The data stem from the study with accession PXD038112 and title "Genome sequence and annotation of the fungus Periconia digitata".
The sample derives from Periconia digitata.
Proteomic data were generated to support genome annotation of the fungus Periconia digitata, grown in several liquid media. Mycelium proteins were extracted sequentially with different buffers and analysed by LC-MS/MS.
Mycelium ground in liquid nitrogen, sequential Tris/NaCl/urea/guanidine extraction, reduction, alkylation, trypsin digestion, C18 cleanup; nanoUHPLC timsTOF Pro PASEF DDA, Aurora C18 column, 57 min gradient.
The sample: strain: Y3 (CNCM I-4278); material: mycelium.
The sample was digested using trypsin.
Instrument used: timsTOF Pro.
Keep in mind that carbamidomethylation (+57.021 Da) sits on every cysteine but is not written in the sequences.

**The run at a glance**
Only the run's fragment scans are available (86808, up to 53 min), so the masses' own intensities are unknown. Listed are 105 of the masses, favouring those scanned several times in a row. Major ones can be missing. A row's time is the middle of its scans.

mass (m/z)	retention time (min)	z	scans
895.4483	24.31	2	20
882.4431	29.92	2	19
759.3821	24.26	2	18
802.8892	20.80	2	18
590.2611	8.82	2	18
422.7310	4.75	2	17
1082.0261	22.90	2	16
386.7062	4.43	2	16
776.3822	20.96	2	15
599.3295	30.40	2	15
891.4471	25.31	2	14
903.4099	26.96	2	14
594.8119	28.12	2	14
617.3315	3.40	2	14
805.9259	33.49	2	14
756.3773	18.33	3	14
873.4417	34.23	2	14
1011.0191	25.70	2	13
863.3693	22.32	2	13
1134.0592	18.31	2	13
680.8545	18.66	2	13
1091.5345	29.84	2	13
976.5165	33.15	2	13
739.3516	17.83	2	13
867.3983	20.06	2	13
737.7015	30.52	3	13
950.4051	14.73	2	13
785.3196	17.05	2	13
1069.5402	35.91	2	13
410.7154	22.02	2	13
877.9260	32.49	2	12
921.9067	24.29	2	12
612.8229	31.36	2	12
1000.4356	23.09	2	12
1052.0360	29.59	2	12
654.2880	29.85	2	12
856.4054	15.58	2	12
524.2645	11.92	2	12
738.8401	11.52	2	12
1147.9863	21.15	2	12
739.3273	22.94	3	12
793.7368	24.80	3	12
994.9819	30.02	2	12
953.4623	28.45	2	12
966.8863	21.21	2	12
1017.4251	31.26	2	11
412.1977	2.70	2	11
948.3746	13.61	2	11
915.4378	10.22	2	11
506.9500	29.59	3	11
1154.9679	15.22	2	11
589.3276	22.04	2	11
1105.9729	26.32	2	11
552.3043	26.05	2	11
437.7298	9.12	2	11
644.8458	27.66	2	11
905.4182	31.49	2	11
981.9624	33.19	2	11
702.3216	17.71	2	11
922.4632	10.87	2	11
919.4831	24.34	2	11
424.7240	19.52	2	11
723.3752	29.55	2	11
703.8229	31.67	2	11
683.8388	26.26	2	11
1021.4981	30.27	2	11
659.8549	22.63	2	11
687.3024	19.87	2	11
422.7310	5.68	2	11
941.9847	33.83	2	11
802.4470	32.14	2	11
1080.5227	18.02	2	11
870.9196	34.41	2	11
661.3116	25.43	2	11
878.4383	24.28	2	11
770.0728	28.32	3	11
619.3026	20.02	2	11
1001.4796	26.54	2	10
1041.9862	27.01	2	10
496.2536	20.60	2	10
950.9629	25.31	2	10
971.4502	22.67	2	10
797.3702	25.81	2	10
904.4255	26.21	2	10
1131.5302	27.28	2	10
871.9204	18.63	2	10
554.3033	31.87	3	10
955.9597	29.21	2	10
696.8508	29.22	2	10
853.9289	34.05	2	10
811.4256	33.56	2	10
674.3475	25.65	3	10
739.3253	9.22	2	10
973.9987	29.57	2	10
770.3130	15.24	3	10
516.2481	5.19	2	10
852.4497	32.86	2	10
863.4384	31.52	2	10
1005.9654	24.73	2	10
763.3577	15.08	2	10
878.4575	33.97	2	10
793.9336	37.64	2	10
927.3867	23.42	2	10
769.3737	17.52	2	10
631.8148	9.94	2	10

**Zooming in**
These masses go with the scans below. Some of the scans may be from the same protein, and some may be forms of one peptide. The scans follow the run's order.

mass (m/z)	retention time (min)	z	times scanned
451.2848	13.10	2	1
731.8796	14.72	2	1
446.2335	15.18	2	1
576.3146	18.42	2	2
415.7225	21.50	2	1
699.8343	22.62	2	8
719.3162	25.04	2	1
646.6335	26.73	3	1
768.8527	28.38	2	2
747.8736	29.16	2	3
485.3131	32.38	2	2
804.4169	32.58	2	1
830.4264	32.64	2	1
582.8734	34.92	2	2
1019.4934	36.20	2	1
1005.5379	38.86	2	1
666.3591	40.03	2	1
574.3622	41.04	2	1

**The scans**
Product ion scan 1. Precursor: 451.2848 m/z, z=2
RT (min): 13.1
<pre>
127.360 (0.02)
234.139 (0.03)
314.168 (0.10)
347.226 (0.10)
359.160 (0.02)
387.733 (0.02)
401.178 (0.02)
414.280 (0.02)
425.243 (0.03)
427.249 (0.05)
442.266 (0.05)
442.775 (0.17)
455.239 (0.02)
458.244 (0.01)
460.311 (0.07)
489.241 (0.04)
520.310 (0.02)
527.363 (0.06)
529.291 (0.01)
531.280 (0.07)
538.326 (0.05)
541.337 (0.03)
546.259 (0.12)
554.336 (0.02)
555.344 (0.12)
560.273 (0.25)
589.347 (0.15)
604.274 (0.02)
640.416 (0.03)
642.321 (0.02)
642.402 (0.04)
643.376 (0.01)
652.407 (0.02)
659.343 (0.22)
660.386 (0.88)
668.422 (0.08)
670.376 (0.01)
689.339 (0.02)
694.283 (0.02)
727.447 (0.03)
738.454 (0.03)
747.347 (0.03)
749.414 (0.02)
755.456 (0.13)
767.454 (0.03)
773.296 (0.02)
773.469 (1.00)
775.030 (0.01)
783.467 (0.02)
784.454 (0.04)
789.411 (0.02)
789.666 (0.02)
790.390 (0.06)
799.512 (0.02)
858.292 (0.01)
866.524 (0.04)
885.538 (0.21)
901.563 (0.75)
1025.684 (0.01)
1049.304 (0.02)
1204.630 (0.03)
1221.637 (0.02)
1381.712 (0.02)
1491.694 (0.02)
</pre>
Fragment assignments: 234.139 y(2), 347.226 y(3), 460.311 y(4), 589.347 y(5), 660.386 y(6), 773.469 y(7), 442.266 b(4), 555.344 b(5), 668.422 b(6), 755.456 b(7), 425.243 b(4)-17, 538.326 b(5)-17, 442.775 p-17^2, 901.563 p, 314.168 int(LAE), 427.249 int(LAEI)
First choice: KLAEILSK
Chance of being right: 99%
Competing matches: none
Protein: V-type proton ATPase subunit H (PDIGIT_LOCUS836, A0A9W4U521)

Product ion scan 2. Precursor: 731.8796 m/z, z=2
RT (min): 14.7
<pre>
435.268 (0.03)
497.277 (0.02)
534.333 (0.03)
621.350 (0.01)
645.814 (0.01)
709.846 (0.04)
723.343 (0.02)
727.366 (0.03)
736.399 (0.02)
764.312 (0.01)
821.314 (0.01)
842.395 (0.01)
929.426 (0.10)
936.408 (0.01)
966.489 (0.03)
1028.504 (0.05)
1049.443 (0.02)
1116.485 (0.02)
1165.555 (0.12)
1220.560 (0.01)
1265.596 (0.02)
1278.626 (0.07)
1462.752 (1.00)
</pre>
Fragment assignments: 497.277 y(4), 727.366 y(6), 842.395 y(7), 929.426 y(8), 1028.504 y(9), 1165.555 y(10), 1278.626 y(11), 435.268 b(4), 534.333 b(5), 736.399 b(7), 966.489 b(9), 1462.752 p
First choice: AIIHVSDTEPPQR
Chance of being right: 99%
Competing matches: none
Protein: Cysteine protease (PDIGIT_LOCUS12074, A0A9W4URC1)

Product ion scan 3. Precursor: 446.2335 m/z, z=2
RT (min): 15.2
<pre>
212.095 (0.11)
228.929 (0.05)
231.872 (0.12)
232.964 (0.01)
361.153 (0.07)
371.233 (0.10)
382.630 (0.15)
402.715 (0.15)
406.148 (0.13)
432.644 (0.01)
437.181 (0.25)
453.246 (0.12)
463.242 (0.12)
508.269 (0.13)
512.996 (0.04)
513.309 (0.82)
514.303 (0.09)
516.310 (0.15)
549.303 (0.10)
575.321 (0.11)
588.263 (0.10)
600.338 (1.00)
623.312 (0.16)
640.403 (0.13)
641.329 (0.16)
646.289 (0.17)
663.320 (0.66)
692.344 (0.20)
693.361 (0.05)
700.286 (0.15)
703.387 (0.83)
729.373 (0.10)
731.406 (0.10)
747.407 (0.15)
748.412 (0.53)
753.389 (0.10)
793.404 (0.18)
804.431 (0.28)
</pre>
Fragment assignments: 513.309 y(4), 600.338 y(5), 747.407 y(6), 804.431 y(7), 402.715 y(7)^2, 361.153 b(4)-18
First choice: SGFSPIQR
Chance of being right: 85%
Competing matches: none
Protein: Cysteine protease (PDIGIT_LOCUS12074, A0A9W4URC1)

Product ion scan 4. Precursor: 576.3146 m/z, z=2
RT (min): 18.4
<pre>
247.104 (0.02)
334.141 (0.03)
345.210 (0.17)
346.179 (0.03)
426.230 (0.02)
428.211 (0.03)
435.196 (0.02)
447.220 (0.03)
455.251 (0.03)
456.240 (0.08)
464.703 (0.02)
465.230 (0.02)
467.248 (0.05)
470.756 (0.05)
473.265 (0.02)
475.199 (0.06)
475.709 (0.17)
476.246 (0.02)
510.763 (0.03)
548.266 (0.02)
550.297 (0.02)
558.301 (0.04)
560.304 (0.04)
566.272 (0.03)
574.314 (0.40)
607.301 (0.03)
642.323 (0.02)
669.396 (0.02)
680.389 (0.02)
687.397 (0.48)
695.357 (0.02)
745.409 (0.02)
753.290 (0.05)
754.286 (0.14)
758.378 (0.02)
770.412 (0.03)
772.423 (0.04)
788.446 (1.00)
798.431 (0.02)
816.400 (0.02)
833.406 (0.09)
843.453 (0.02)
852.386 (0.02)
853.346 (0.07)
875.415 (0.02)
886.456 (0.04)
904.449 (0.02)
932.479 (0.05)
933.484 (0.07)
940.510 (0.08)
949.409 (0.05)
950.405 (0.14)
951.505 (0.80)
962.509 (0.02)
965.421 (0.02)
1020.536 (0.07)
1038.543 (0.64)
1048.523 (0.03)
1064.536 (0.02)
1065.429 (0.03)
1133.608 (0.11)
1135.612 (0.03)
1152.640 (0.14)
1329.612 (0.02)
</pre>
Fragment assignments: 345.210 y(3), 473.265 y(4), 574.314 y(5), 687.397 y(6), 788.446 y(7), 951.505 y(8), 1038.543 y(9), 465.230 b(4), 456.240 y(4)-17, 467.248 y(8)-18^2, 1020.536 y(9)-18, 510.763 y(9)-18^2, 447.220 b(4)-18, 560.304 b(5)-18, 886.456 b(8)-18, 428.211 int(TQPT)
First choice: LSYTITQPTK
Chance of being right: 99%
Competing matches: none
Protein: V-type proton ATPase subunit H (PDIGIT_LOCUS836, A0A9W4U521)

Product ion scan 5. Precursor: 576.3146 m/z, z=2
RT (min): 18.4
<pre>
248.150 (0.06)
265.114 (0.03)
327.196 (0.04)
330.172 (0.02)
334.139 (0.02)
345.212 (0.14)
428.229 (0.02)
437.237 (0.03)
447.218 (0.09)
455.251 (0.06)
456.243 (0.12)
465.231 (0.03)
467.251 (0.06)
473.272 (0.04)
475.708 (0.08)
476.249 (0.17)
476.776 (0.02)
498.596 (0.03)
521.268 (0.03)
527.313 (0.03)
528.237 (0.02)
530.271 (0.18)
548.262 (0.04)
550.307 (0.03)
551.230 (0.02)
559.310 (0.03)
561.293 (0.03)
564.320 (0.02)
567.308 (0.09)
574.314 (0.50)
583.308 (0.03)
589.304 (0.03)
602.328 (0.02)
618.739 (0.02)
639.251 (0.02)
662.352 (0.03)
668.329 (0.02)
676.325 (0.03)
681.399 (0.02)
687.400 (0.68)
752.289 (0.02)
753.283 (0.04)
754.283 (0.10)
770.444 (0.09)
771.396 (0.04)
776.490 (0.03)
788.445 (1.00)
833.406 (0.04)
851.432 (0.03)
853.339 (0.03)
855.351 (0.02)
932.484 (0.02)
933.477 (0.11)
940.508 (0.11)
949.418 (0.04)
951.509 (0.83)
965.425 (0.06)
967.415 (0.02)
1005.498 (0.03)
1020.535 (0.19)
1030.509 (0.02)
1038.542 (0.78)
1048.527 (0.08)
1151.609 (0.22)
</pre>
Same precursor as scan 4 and at about the same time. The peaks in common include that scan's b(4), y(3), y(4), y(5), y(6), y(7), y(8) and y(9).
Fragment assignments: 345.212 y(3), 473.272 y(4), 574.314 y(5), 687.400 y(6), 788.445 y(7), 951.509 y(8), 1038.542 y(9), 465.231 b(4), 327.196 y(3)-18, 456.243 y(4)-17, 770.444 y(7)-18, 467.251 y(8)-18^2, 1020.535 y(9)-18, 447.218 b(4)-18, 437.237 a(4), 567.308 p-18^2
First choice: LSYTITQPTK
Chance of being right: 99%
Competing matches: none
Protein: V-type proton ATPase subunit H (PDIGIT_LOCUS836, A0A9W4U521)

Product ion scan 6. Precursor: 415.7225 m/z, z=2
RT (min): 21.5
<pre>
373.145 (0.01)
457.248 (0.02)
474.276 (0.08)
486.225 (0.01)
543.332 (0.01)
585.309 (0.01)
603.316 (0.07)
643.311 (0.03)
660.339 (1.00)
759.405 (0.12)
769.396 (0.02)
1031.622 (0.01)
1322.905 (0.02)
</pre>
Fragment assignments: 474.276 y(3), 603.316 y(4), 660.339 y(5), 759.405 y(6), 457.248 y(3)-17, 585.309 y(4)-18, 643.311 y(5)-17
First choice: AVGEWLR
Chance of being right: 90%
Competing matches: none
Protein: V-type proton ATPase subunit H (PDIGIT_LOCUS836, A0A9W4U521)

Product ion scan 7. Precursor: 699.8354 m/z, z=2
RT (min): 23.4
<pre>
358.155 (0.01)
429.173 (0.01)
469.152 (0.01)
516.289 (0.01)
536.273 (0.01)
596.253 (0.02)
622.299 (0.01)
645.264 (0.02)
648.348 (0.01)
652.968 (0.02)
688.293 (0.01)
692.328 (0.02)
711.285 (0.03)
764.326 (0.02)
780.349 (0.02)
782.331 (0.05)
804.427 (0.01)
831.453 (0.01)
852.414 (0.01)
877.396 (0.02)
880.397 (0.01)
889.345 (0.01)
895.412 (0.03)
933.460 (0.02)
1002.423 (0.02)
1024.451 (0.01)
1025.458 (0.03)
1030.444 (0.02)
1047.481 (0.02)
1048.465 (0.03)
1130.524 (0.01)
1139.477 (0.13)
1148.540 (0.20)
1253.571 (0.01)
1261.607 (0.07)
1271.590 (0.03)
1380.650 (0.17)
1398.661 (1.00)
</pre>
Fragment assignments: 1047.481 y(9), 1148.540 y(10), 1261.607 y(11), 711.285 b(6), 782.331 b(7), 895.412 b(8), 1024.451 b(9), 1139.477 b(10), 1030.444 y(9)-17, 1130.524 y(10)-18, 622.299 y(11)-18^2, 764.326 b(7)-18, 877.396 b(8)-18, 1398.661 p
First choice: HLTDEDALEDLK
Chance of being right: 99%
Competing matches: none
Protein: V-type proton ATPase subunit H (PDIGIT_LOCUS836, A0A9W4U521)

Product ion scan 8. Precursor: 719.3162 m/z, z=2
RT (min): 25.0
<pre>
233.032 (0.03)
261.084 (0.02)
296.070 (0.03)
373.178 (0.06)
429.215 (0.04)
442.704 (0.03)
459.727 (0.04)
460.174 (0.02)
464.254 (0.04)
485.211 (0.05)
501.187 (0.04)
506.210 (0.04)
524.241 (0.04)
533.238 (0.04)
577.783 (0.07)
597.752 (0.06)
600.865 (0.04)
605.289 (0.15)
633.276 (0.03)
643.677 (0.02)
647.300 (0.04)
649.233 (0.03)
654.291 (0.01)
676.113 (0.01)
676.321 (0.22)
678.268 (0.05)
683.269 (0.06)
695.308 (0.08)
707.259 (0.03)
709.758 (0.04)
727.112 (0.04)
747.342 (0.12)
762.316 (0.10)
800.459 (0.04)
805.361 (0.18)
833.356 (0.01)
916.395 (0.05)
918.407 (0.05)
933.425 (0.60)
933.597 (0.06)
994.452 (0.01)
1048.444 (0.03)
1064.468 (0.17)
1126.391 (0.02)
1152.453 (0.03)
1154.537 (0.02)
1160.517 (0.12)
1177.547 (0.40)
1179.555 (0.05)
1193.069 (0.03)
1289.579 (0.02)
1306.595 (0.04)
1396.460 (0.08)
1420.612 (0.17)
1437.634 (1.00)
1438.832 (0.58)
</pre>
Fragment assignments: 605.289 y(5), 676.321 y(6), 805.361 y(7), 933.425 y(8), 1064.468 y(9), 1177.547 y(10), 1306.595 y(11), 633.276 b(5), 762.316 b(6), 833.356 b(7), 916.395 y(8)-17, 1160.517 y(10)-17, 1289.579 y(11)-17, 1437.634 p
First choice: MELMQEADESVR
Chance of being right: 99%
Competing matches: none
Protein: V-type proton ATPase subunit H (PDIGIT_LOCUS836, A0A9W4U521)

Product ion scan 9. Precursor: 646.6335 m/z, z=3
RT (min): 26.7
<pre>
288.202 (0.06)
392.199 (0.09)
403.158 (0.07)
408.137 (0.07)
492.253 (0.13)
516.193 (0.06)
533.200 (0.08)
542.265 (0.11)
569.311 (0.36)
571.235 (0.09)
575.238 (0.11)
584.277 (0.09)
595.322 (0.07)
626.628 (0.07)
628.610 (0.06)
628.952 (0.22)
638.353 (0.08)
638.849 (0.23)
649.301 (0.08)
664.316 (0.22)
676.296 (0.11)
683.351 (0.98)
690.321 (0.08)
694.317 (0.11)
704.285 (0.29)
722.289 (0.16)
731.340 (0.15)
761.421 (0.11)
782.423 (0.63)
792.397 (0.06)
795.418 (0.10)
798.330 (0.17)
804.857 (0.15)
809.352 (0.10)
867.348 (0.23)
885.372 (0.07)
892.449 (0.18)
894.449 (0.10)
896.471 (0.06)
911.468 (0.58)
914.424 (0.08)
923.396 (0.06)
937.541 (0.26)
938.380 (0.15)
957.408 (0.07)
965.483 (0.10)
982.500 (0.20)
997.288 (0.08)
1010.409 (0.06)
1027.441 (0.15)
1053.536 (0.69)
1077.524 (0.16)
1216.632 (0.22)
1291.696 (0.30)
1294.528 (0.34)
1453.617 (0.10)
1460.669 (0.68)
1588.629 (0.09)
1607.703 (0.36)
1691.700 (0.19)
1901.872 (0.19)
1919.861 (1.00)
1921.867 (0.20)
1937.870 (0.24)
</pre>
Fragment assignments: 288.202 y(2), 569.311 y(5), 683.351 y(6), 782.423 y(7), 911.468 y(8), 982.500 y(9), 1053.536 y(10), 1460.669 y(13), 722.289 b(6), 885.372 b(7), 1027.441 b(9), 894.449 y(8)-17, 965.483 y(9)-17, 664.316 y(12)-18^2, 575.238 b(5)-18, 704.285 b(6)-18, 867.348 b(7)-18, 938.380 b(8)-18, 1010.409 b(9)-17, 408.137 int(DEY)
First choice: QTTFDEYAAEVNSGHLR
Chance of being right: 99%
Competing matches: none
Protein: V-type proton ATPase subunit H (PDIGIT_LOCUS836, A0A9W4U521)

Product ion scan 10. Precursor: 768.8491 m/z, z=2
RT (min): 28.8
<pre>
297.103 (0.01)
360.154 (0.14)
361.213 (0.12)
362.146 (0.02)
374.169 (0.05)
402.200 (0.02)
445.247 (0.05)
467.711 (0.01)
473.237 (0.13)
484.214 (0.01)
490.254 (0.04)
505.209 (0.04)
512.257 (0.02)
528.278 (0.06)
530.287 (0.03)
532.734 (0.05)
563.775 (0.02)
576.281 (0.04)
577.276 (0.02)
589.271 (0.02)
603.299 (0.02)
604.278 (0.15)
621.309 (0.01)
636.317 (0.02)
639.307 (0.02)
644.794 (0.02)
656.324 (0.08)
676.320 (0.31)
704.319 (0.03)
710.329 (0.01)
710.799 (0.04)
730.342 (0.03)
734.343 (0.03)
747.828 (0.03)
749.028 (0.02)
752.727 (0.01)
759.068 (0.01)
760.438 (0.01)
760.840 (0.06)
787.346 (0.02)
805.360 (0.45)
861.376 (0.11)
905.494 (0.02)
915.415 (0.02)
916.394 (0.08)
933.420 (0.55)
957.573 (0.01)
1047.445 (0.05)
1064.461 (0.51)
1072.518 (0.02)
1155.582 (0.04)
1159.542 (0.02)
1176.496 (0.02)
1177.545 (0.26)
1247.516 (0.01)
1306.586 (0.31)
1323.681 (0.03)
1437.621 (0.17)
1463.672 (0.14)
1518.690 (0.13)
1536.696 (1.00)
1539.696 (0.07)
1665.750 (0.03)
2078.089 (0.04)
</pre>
Against scan 8, this peptide measures about 99.07 Da heavier. Recurring here: that scan's y(6), y(7), y(8), y(9), y(10) and y(11). Moved by the same mass: scan 8's b(6) to 861.376 (b(7) here).
Fragment assignments: 361.213 y(3), 490.254 y(4), 676.320 y(6), 805.360 y(7), 933.420 y(8), 1064.461 y(9), 532.734 y(9)^2, 1177.545 y(10), 589.271 y(10)^2, 1306.586 y(11), 1437.621 y(12), 360.154 b(3), 473.237 b(4), 604.278 b(5), 861.376 b(7), 1047.445 b(9), 1176.496 b(10), 787.346 y(7)-18, 915.415 y(8)-18, 916.394 y(8)-17, 1159.542 y(10)-18, 644.794 y(11)-18^2, 710.799 y(12)-17^2, 445.247 a(4), 576.281 a(5), 1536.696 p, 374.169 int(MEL), 505.209 int(MELM)
First choice: VMELMQEADESVR
Chance of being right: 99%
Competing matches: none
Protein: V-type proton ATPase subunit H (PDIGIT_LOCUS836, A0A9W4U521)

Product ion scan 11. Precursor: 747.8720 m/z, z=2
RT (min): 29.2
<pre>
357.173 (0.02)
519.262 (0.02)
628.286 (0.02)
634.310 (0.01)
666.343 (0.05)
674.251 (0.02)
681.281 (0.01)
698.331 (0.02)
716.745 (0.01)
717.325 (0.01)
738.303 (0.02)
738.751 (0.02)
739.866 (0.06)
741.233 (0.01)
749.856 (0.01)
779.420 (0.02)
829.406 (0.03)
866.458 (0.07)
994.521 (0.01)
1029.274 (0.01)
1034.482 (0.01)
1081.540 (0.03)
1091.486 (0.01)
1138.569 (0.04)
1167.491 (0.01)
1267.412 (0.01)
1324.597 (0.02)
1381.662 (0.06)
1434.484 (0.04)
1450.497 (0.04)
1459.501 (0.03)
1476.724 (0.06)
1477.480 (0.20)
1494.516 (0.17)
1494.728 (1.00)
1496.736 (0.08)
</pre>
Fragment assignments: 666.343 y(6), 779.420 y(7), 866.458 y(8), 994.521 y(9), 1081.540 y(10), 1138.569 y(11), 634.310 y(12)^2, 1381.662 y(14), 357.173 b(4), 829.406 b(9), 1091.486 b(11), 1494.728 p
First choice: LGGEGSQSIFDAVSK
Chance of being right: 99%
Competing matches: none
Protein: V-type proton ATPase subunit H (PDIGIT_LOCUS836, A0A9W4U521)

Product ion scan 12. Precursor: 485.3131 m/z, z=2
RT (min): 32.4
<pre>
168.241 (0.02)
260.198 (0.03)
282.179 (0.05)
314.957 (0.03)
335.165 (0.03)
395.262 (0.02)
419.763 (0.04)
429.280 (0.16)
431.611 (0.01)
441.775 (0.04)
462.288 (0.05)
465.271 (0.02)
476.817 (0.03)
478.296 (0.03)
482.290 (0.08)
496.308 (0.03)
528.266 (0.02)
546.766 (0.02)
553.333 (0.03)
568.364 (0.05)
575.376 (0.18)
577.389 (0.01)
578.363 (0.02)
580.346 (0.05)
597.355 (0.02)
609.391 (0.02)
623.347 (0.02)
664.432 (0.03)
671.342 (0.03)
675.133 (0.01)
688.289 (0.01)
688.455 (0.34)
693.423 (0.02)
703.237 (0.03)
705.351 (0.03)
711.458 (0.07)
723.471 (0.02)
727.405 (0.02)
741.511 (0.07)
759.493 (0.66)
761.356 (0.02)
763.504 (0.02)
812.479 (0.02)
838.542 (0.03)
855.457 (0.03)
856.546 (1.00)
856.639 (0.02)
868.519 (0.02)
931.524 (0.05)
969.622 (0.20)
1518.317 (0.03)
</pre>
Fragment assignments: 260.198 y(2), 462.288 y(4), 575.376 y(5), 688.455 y(6), 759.493 y(7), 856.546 y(8), 282.179 b(3), 395.262 b(4), 609.391 b(6), 838.542 y(8)-18, 969.622 p, 496.308 int(PALLT), 597.355 int(PALLTT)
First choice: LPALLTTLK
Chance of being right: 99%
Competing matches: none
Protein: V-type proton ATPase subunit H (PDIGIT_LOCUS836, A0A9W4U521)

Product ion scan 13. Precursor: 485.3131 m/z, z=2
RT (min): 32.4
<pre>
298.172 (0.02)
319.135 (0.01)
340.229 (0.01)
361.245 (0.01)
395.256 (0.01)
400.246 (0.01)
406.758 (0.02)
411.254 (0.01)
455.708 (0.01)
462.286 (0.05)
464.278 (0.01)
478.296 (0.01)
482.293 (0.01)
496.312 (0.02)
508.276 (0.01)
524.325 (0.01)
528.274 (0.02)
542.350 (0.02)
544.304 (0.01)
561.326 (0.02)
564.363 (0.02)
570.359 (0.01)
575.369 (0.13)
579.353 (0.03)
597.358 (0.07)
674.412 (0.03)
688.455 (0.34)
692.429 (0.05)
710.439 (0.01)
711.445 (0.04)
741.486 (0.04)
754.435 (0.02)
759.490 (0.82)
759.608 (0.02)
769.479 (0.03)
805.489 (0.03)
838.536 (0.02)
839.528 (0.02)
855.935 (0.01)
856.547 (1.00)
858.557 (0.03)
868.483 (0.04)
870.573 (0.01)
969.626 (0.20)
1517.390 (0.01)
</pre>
Same precursor as scan 12 and at about the same time. The peaks in common include scan 12's b(4), y(4), y(5), y(6), y(7) and y(8).
Fragment assignments: 361.245 y(3), 462.286 y(4), 575.369 y(5), 688.455 y(6), 759.490 y(7), 856.547 y(8), 395.256 b(4), 710.439 b(7), 741.486 y(7)-18, 838.536 y(8)-18, 839.528 y(8)-17, 692.429 b(7)-18, 969.626 p, 496.312 int(PALLT), 597.358 int(PALLTT)
First choice: LPALLTTLK
Chance of being right: 99%
Competing matches: none
Protein: V-type proton ATPase subunit H (PDIGIT_LOCUS836, A0A9W4U521)

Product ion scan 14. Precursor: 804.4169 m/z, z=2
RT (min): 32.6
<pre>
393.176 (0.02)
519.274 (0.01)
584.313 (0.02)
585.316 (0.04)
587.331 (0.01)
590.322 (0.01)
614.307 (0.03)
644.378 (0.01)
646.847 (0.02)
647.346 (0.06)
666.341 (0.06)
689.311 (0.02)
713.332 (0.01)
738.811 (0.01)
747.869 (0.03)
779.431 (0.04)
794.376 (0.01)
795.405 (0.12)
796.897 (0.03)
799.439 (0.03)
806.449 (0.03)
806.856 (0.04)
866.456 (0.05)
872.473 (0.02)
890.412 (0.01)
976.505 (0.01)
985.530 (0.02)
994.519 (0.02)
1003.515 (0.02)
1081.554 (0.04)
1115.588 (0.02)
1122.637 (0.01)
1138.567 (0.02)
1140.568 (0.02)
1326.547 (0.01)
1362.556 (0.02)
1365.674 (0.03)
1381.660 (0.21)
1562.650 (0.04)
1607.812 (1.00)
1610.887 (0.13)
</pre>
Compared with scan 11, this peptide measures about 113.09 Da heavier. Recurring here: scan 11's y(6), y(7), y(8), y(9), y(10), y(11) and y(14).
Fragment assignments: 519.274 y(5), 666.341 y(6), 779.431 y(7), 866.456 y(8), 994.519 y(9), 1081.554 y(10), 1138.567 y(11), 1381.660 y(14), 747.869 y(15)^2, 614.307 b(7), 976.505 y(9)-18, 795.405 p-18^2, 1607.812 p
First choice: LLGGEGSQSIFDAVSK
Chance of being right: 99%
Competing matches: none
Protein: V-type proton ATPase subunit H (PDIGIT_LOCUS836, A0A9W4U521)

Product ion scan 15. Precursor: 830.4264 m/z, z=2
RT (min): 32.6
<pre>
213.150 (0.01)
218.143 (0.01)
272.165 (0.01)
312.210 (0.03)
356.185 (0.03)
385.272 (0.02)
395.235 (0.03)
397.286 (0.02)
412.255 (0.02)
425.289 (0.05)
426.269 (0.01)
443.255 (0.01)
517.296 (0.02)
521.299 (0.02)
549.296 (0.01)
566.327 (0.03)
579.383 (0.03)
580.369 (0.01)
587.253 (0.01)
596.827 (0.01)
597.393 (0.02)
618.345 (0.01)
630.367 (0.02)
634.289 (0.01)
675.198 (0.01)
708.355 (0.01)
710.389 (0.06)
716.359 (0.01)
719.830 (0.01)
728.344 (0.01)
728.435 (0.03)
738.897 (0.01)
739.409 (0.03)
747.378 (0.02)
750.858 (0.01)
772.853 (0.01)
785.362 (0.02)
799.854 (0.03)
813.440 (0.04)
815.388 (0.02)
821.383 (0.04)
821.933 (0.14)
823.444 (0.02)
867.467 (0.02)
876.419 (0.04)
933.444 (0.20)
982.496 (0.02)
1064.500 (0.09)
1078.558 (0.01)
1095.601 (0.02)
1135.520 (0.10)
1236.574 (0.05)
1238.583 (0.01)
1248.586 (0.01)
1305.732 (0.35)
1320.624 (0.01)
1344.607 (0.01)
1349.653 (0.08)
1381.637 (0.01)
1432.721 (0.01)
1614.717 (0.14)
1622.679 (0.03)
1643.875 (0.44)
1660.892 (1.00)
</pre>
Fragment assignments: no assignments
First choice: none found

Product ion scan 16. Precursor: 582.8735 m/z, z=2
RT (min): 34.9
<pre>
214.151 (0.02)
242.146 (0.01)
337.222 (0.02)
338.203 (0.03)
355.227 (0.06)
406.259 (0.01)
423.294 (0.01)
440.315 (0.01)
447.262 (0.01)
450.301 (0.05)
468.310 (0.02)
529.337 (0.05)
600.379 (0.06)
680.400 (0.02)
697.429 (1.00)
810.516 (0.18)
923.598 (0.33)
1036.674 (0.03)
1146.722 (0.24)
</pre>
Fragment assignments: 529.337 y(5), 600.379 y(6), 697.429 y(7), 810.516 y(8), 923.598 y(9), 1036.674 y(10), 242.146 b(2), 355.227 b(3), 468.310 b(4), 680.400 y(7)-17, 337.222 b(3)-18, 338.203 b(3)-17, 450.301 b(4)-18, 214.151 a(2), 440.315 a(4)
First choice: QILLPAAVLAR
Chance of being right: 99%
Competing matches: none
Protein: V-type proton ATPase subunit H (PDIGIT_LOCUS836, A0A9W4U521)

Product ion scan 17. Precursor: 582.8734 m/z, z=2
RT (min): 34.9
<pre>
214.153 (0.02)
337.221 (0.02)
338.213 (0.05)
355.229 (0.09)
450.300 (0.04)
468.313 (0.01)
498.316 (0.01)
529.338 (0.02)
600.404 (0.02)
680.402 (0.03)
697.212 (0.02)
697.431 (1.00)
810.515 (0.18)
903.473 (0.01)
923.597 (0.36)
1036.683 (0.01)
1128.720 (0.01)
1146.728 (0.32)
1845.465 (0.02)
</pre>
The same precursor as scan 16 and at about the same time. Shared peaks include scan 16's b(3), b(4), y(5), y(7), y(8), y(9) and y(10).
Fragment assignments: 529.338 y(5), 697.431 y(7), 810.515 y(8), 923.597 y(9), 1036.683 y(10), 355.229 b(3), 468.313 b(4), 680.402 y(7)-17, 337.221 b(3)-18, 450.300 b(4)-18, 214.153 a(2)
First choice: QILLPAAVLAR
Chance of being right: 99%
Competing matches: none
Protein: V-type proton ATPase subunit H (PDIGIT_LOCUS836, A0A9W4U521)

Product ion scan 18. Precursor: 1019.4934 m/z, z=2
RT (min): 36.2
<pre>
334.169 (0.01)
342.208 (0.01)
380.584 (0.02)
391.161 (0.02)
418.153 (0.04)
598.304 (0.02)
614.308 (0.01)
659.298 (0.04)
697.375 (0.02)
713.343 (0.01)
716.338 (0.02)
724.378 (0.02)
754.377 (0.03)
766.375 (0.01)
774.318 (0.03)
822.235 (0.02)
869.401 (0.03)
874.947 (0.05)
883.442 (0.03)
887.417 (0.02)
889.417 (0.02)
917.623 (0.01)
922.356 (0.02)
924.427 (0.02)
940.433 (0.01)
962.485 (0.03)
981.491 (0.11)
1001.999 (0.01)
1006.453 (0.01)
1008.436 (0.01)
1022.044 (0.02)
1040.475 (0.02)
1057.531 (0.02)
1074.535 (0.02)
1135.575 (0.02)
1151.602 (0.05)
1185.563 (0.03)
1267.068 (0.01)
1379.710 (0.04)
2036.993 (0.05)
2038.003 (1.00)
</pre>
Fragment assignments: 724.378 y(6), 981.491 y(8), 1151.602 y(10), 1379.710 y(12), 754.377 y(13)^2, 874.947 y(16)^2, 418.153 b(5), 659.298 b(7), 774.318 b(8), 887.417 b(9), 1057.531 b(11), 1185.563 b(12), 869.401 b(9)-18, 940.433 b(10)-18, 1040.475 b(11)-17, 2038.003 p
First choice: SSDAGLQDIAVQEYSSVLR
Chance of being right: 90%
Competing matches: none
Protein: V-type proton ATPase subunit H (PDIGIT_LOCUS836, A0A9W4U521)

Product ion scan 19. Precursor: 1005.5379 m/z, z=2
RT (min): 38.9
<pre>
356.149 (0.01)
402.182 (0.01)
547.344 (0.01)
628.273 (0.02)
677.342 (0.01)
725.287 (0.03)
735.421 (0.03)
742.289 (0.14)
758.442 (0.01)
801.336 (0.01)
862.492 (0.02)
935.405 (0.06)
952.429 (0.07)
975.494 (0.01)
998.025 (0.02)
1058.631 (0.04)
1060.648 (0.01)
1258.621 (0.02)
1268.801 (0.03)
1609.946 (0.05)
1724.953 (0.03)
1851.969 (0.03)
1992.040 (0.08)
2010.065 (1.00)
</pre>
Fragment assignments: 547.344 y(5), 735.421 y(7), 1058.631 y(10), 1268.801 y(12), 862.492 y(16)^2, 742.289 b(7), 952.429 b(9), 725.287 b(7)-17, 935.405 b(9)-17, 1258.621 b(12)-17, 2010.065 p
First choice: ASQNPEDPIPLLTSSLLSK
Chance of being right: 90%
Competing matches: none
Protein: V-type proton ATPase subunit H (PDIGIT_LOCUS836, A0A9W4U521)

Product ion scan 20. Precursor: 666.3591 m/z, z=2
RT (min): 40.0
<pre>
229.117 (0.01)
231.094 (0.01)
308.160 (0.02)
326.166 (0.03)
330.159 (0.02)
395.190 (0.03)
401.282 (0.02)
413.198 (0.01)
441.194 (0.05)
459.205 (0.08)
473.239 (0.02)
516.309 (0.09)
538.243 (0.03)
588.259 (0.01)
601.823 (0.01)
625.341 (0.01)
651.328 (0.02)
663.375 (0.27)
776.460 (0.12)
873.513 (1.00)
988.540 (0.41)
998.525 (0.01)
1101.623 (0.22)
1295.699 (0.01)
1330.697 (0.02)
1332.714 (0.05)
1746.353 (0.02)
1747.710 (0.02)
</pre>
Fragment assignments: 401.282 y(3), 516.309 y(4), 663.375 y(5), 776.460 y(6), 873.513 y(7), 988.540 y(8), 1101.623 y(9), 231.094 b(2), 459.205 b(4), 326.166 b(3)-18, 441.194 b(4)-18, 538.243 b(5)-18, 651.328 b(6)-18, 229.117 int(LD), 473.239 int(DPLF)
First choice: ETLDPLFDILR
Chance of being right: 99%
Competing matches: none
Protein: V-type proton ATPase subunit H (PDIGIT_LOCUS836, A0A9W4U521)

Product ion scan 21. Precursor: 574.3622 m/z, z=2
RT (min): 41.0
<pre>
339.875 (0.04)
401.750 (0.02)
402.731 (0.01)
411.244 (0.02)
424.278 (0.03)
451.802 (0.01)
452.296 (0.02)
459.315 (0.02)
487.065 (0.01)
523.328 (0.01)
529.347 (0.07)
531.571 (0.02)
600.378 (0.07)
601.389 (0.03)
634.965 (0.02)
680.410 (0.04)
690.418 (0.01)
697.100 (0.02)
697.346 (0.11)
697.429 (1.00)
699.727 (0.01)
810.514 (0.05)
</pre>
Against scan 17, this peptide measures about 17.02 Da lighter. Recurring here: that scan's y(5), y(7) and y(8).
Fragment assignments: 529.347 y(5), 600.378 y(6), 697.429 y(7), 810.514 y(8), 690.418 b(7), 680.410 y(7)-17
First choice: [Gln->pyro-Glu]-QILLPAAVLAR
Chance of being right: 99%
Competing matches: none
Protein: V-type proton ATPase subunit H (PDIGIT_LOCUS836, A0A9W4U521)

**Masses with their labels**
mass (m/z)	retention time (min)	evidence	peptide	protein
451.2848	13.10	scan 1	KLAEILSK	V-type proton ATPase subunit H (A0A9W4U521)
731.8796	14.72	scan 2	AIIHVSDTEPPQR	Cysteine protease (A0A9W4URC1)
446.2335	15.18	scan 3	SGFSPIQR	Cysteine protease (A0A9W4URC1)
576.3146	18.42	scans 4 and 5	LSYTITQPTK	V-type proton ATPase subunit H (A0A9W4U521)
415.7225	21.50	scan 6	AVGEWLR	V-type proton ATPase subunit H (A0A9W4U521)
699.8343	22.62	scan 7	HLTDEDALEDLK	V-type proton ATPase subunit H (A0A9W4U521)
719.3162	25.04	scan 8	MELMQEADESVR	V-type proton ATPase subunit H (A0A9W4U521)
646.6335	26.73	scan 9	QTTFDEYAAEVNSGHLR	V-type proton ATPase subunit H (A0A9W4U521)
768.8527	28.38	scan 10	VMELMQEADESVR	V-type proton ATPase subunit H (A0A9W4U521)
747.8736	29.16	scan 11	LGGEGSQSIFDAVSK	V-type proton ATPase subunit H (A0A9W4U521)
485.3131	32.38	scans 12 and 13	LPALLTTLK	V-type proton ATPase subunit H (A0A9W4U521)
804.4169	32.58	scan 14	LLGGEGSQSIFDAVSK	V-type proton ATPase subunit H (A0A9W4U521)
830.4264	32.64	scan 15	no label	-
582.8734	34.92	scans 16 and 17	QILLPAAVLAR	V-type proton ATPase subunit H (A0A9W4U521)
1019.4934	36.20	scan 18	SSDAGLQDIAVQEYSSVLR	V-type proton ATPase subunit H (A0A9W4U521)
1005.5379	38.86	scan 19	ASQNPEDPIPLLTSSLLSK	V-type proton ATPase subunit H (A0A9W4U521)
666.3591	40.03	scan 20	ETLDPLFDILR	V-type proton ATPase subunit H (A0A9W4U521)
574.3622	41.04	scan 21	[Gln->pyro-Glu]-QILLPAAVLAR	V-type proton ATPase subunit H (A0A9W4U521)

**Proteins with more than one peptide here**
- Scans 1, 4, 5, 6, 7, 8, 9, 10, 11, 12, 13, 14, 16, 17, 18, 19, 20 and 21: 14 peptides of V-type proton ATPase subunit H (PDIGIT_LOCUS836, A0A9W4U521). These scans cover residues 66-81, 123-141, 143-152, 174-192, 206-216, 312-331, 334-345, 358-374, 403-410, 449-461 and 467-473 of its 485 residues.
- Scans 2 and 3: 2 peptides of Cysteine protease (PDIGIT_LOCUS12074, A0A9W4URC1). These scans cover residues 113-120 and 395-407 of its 427 residues.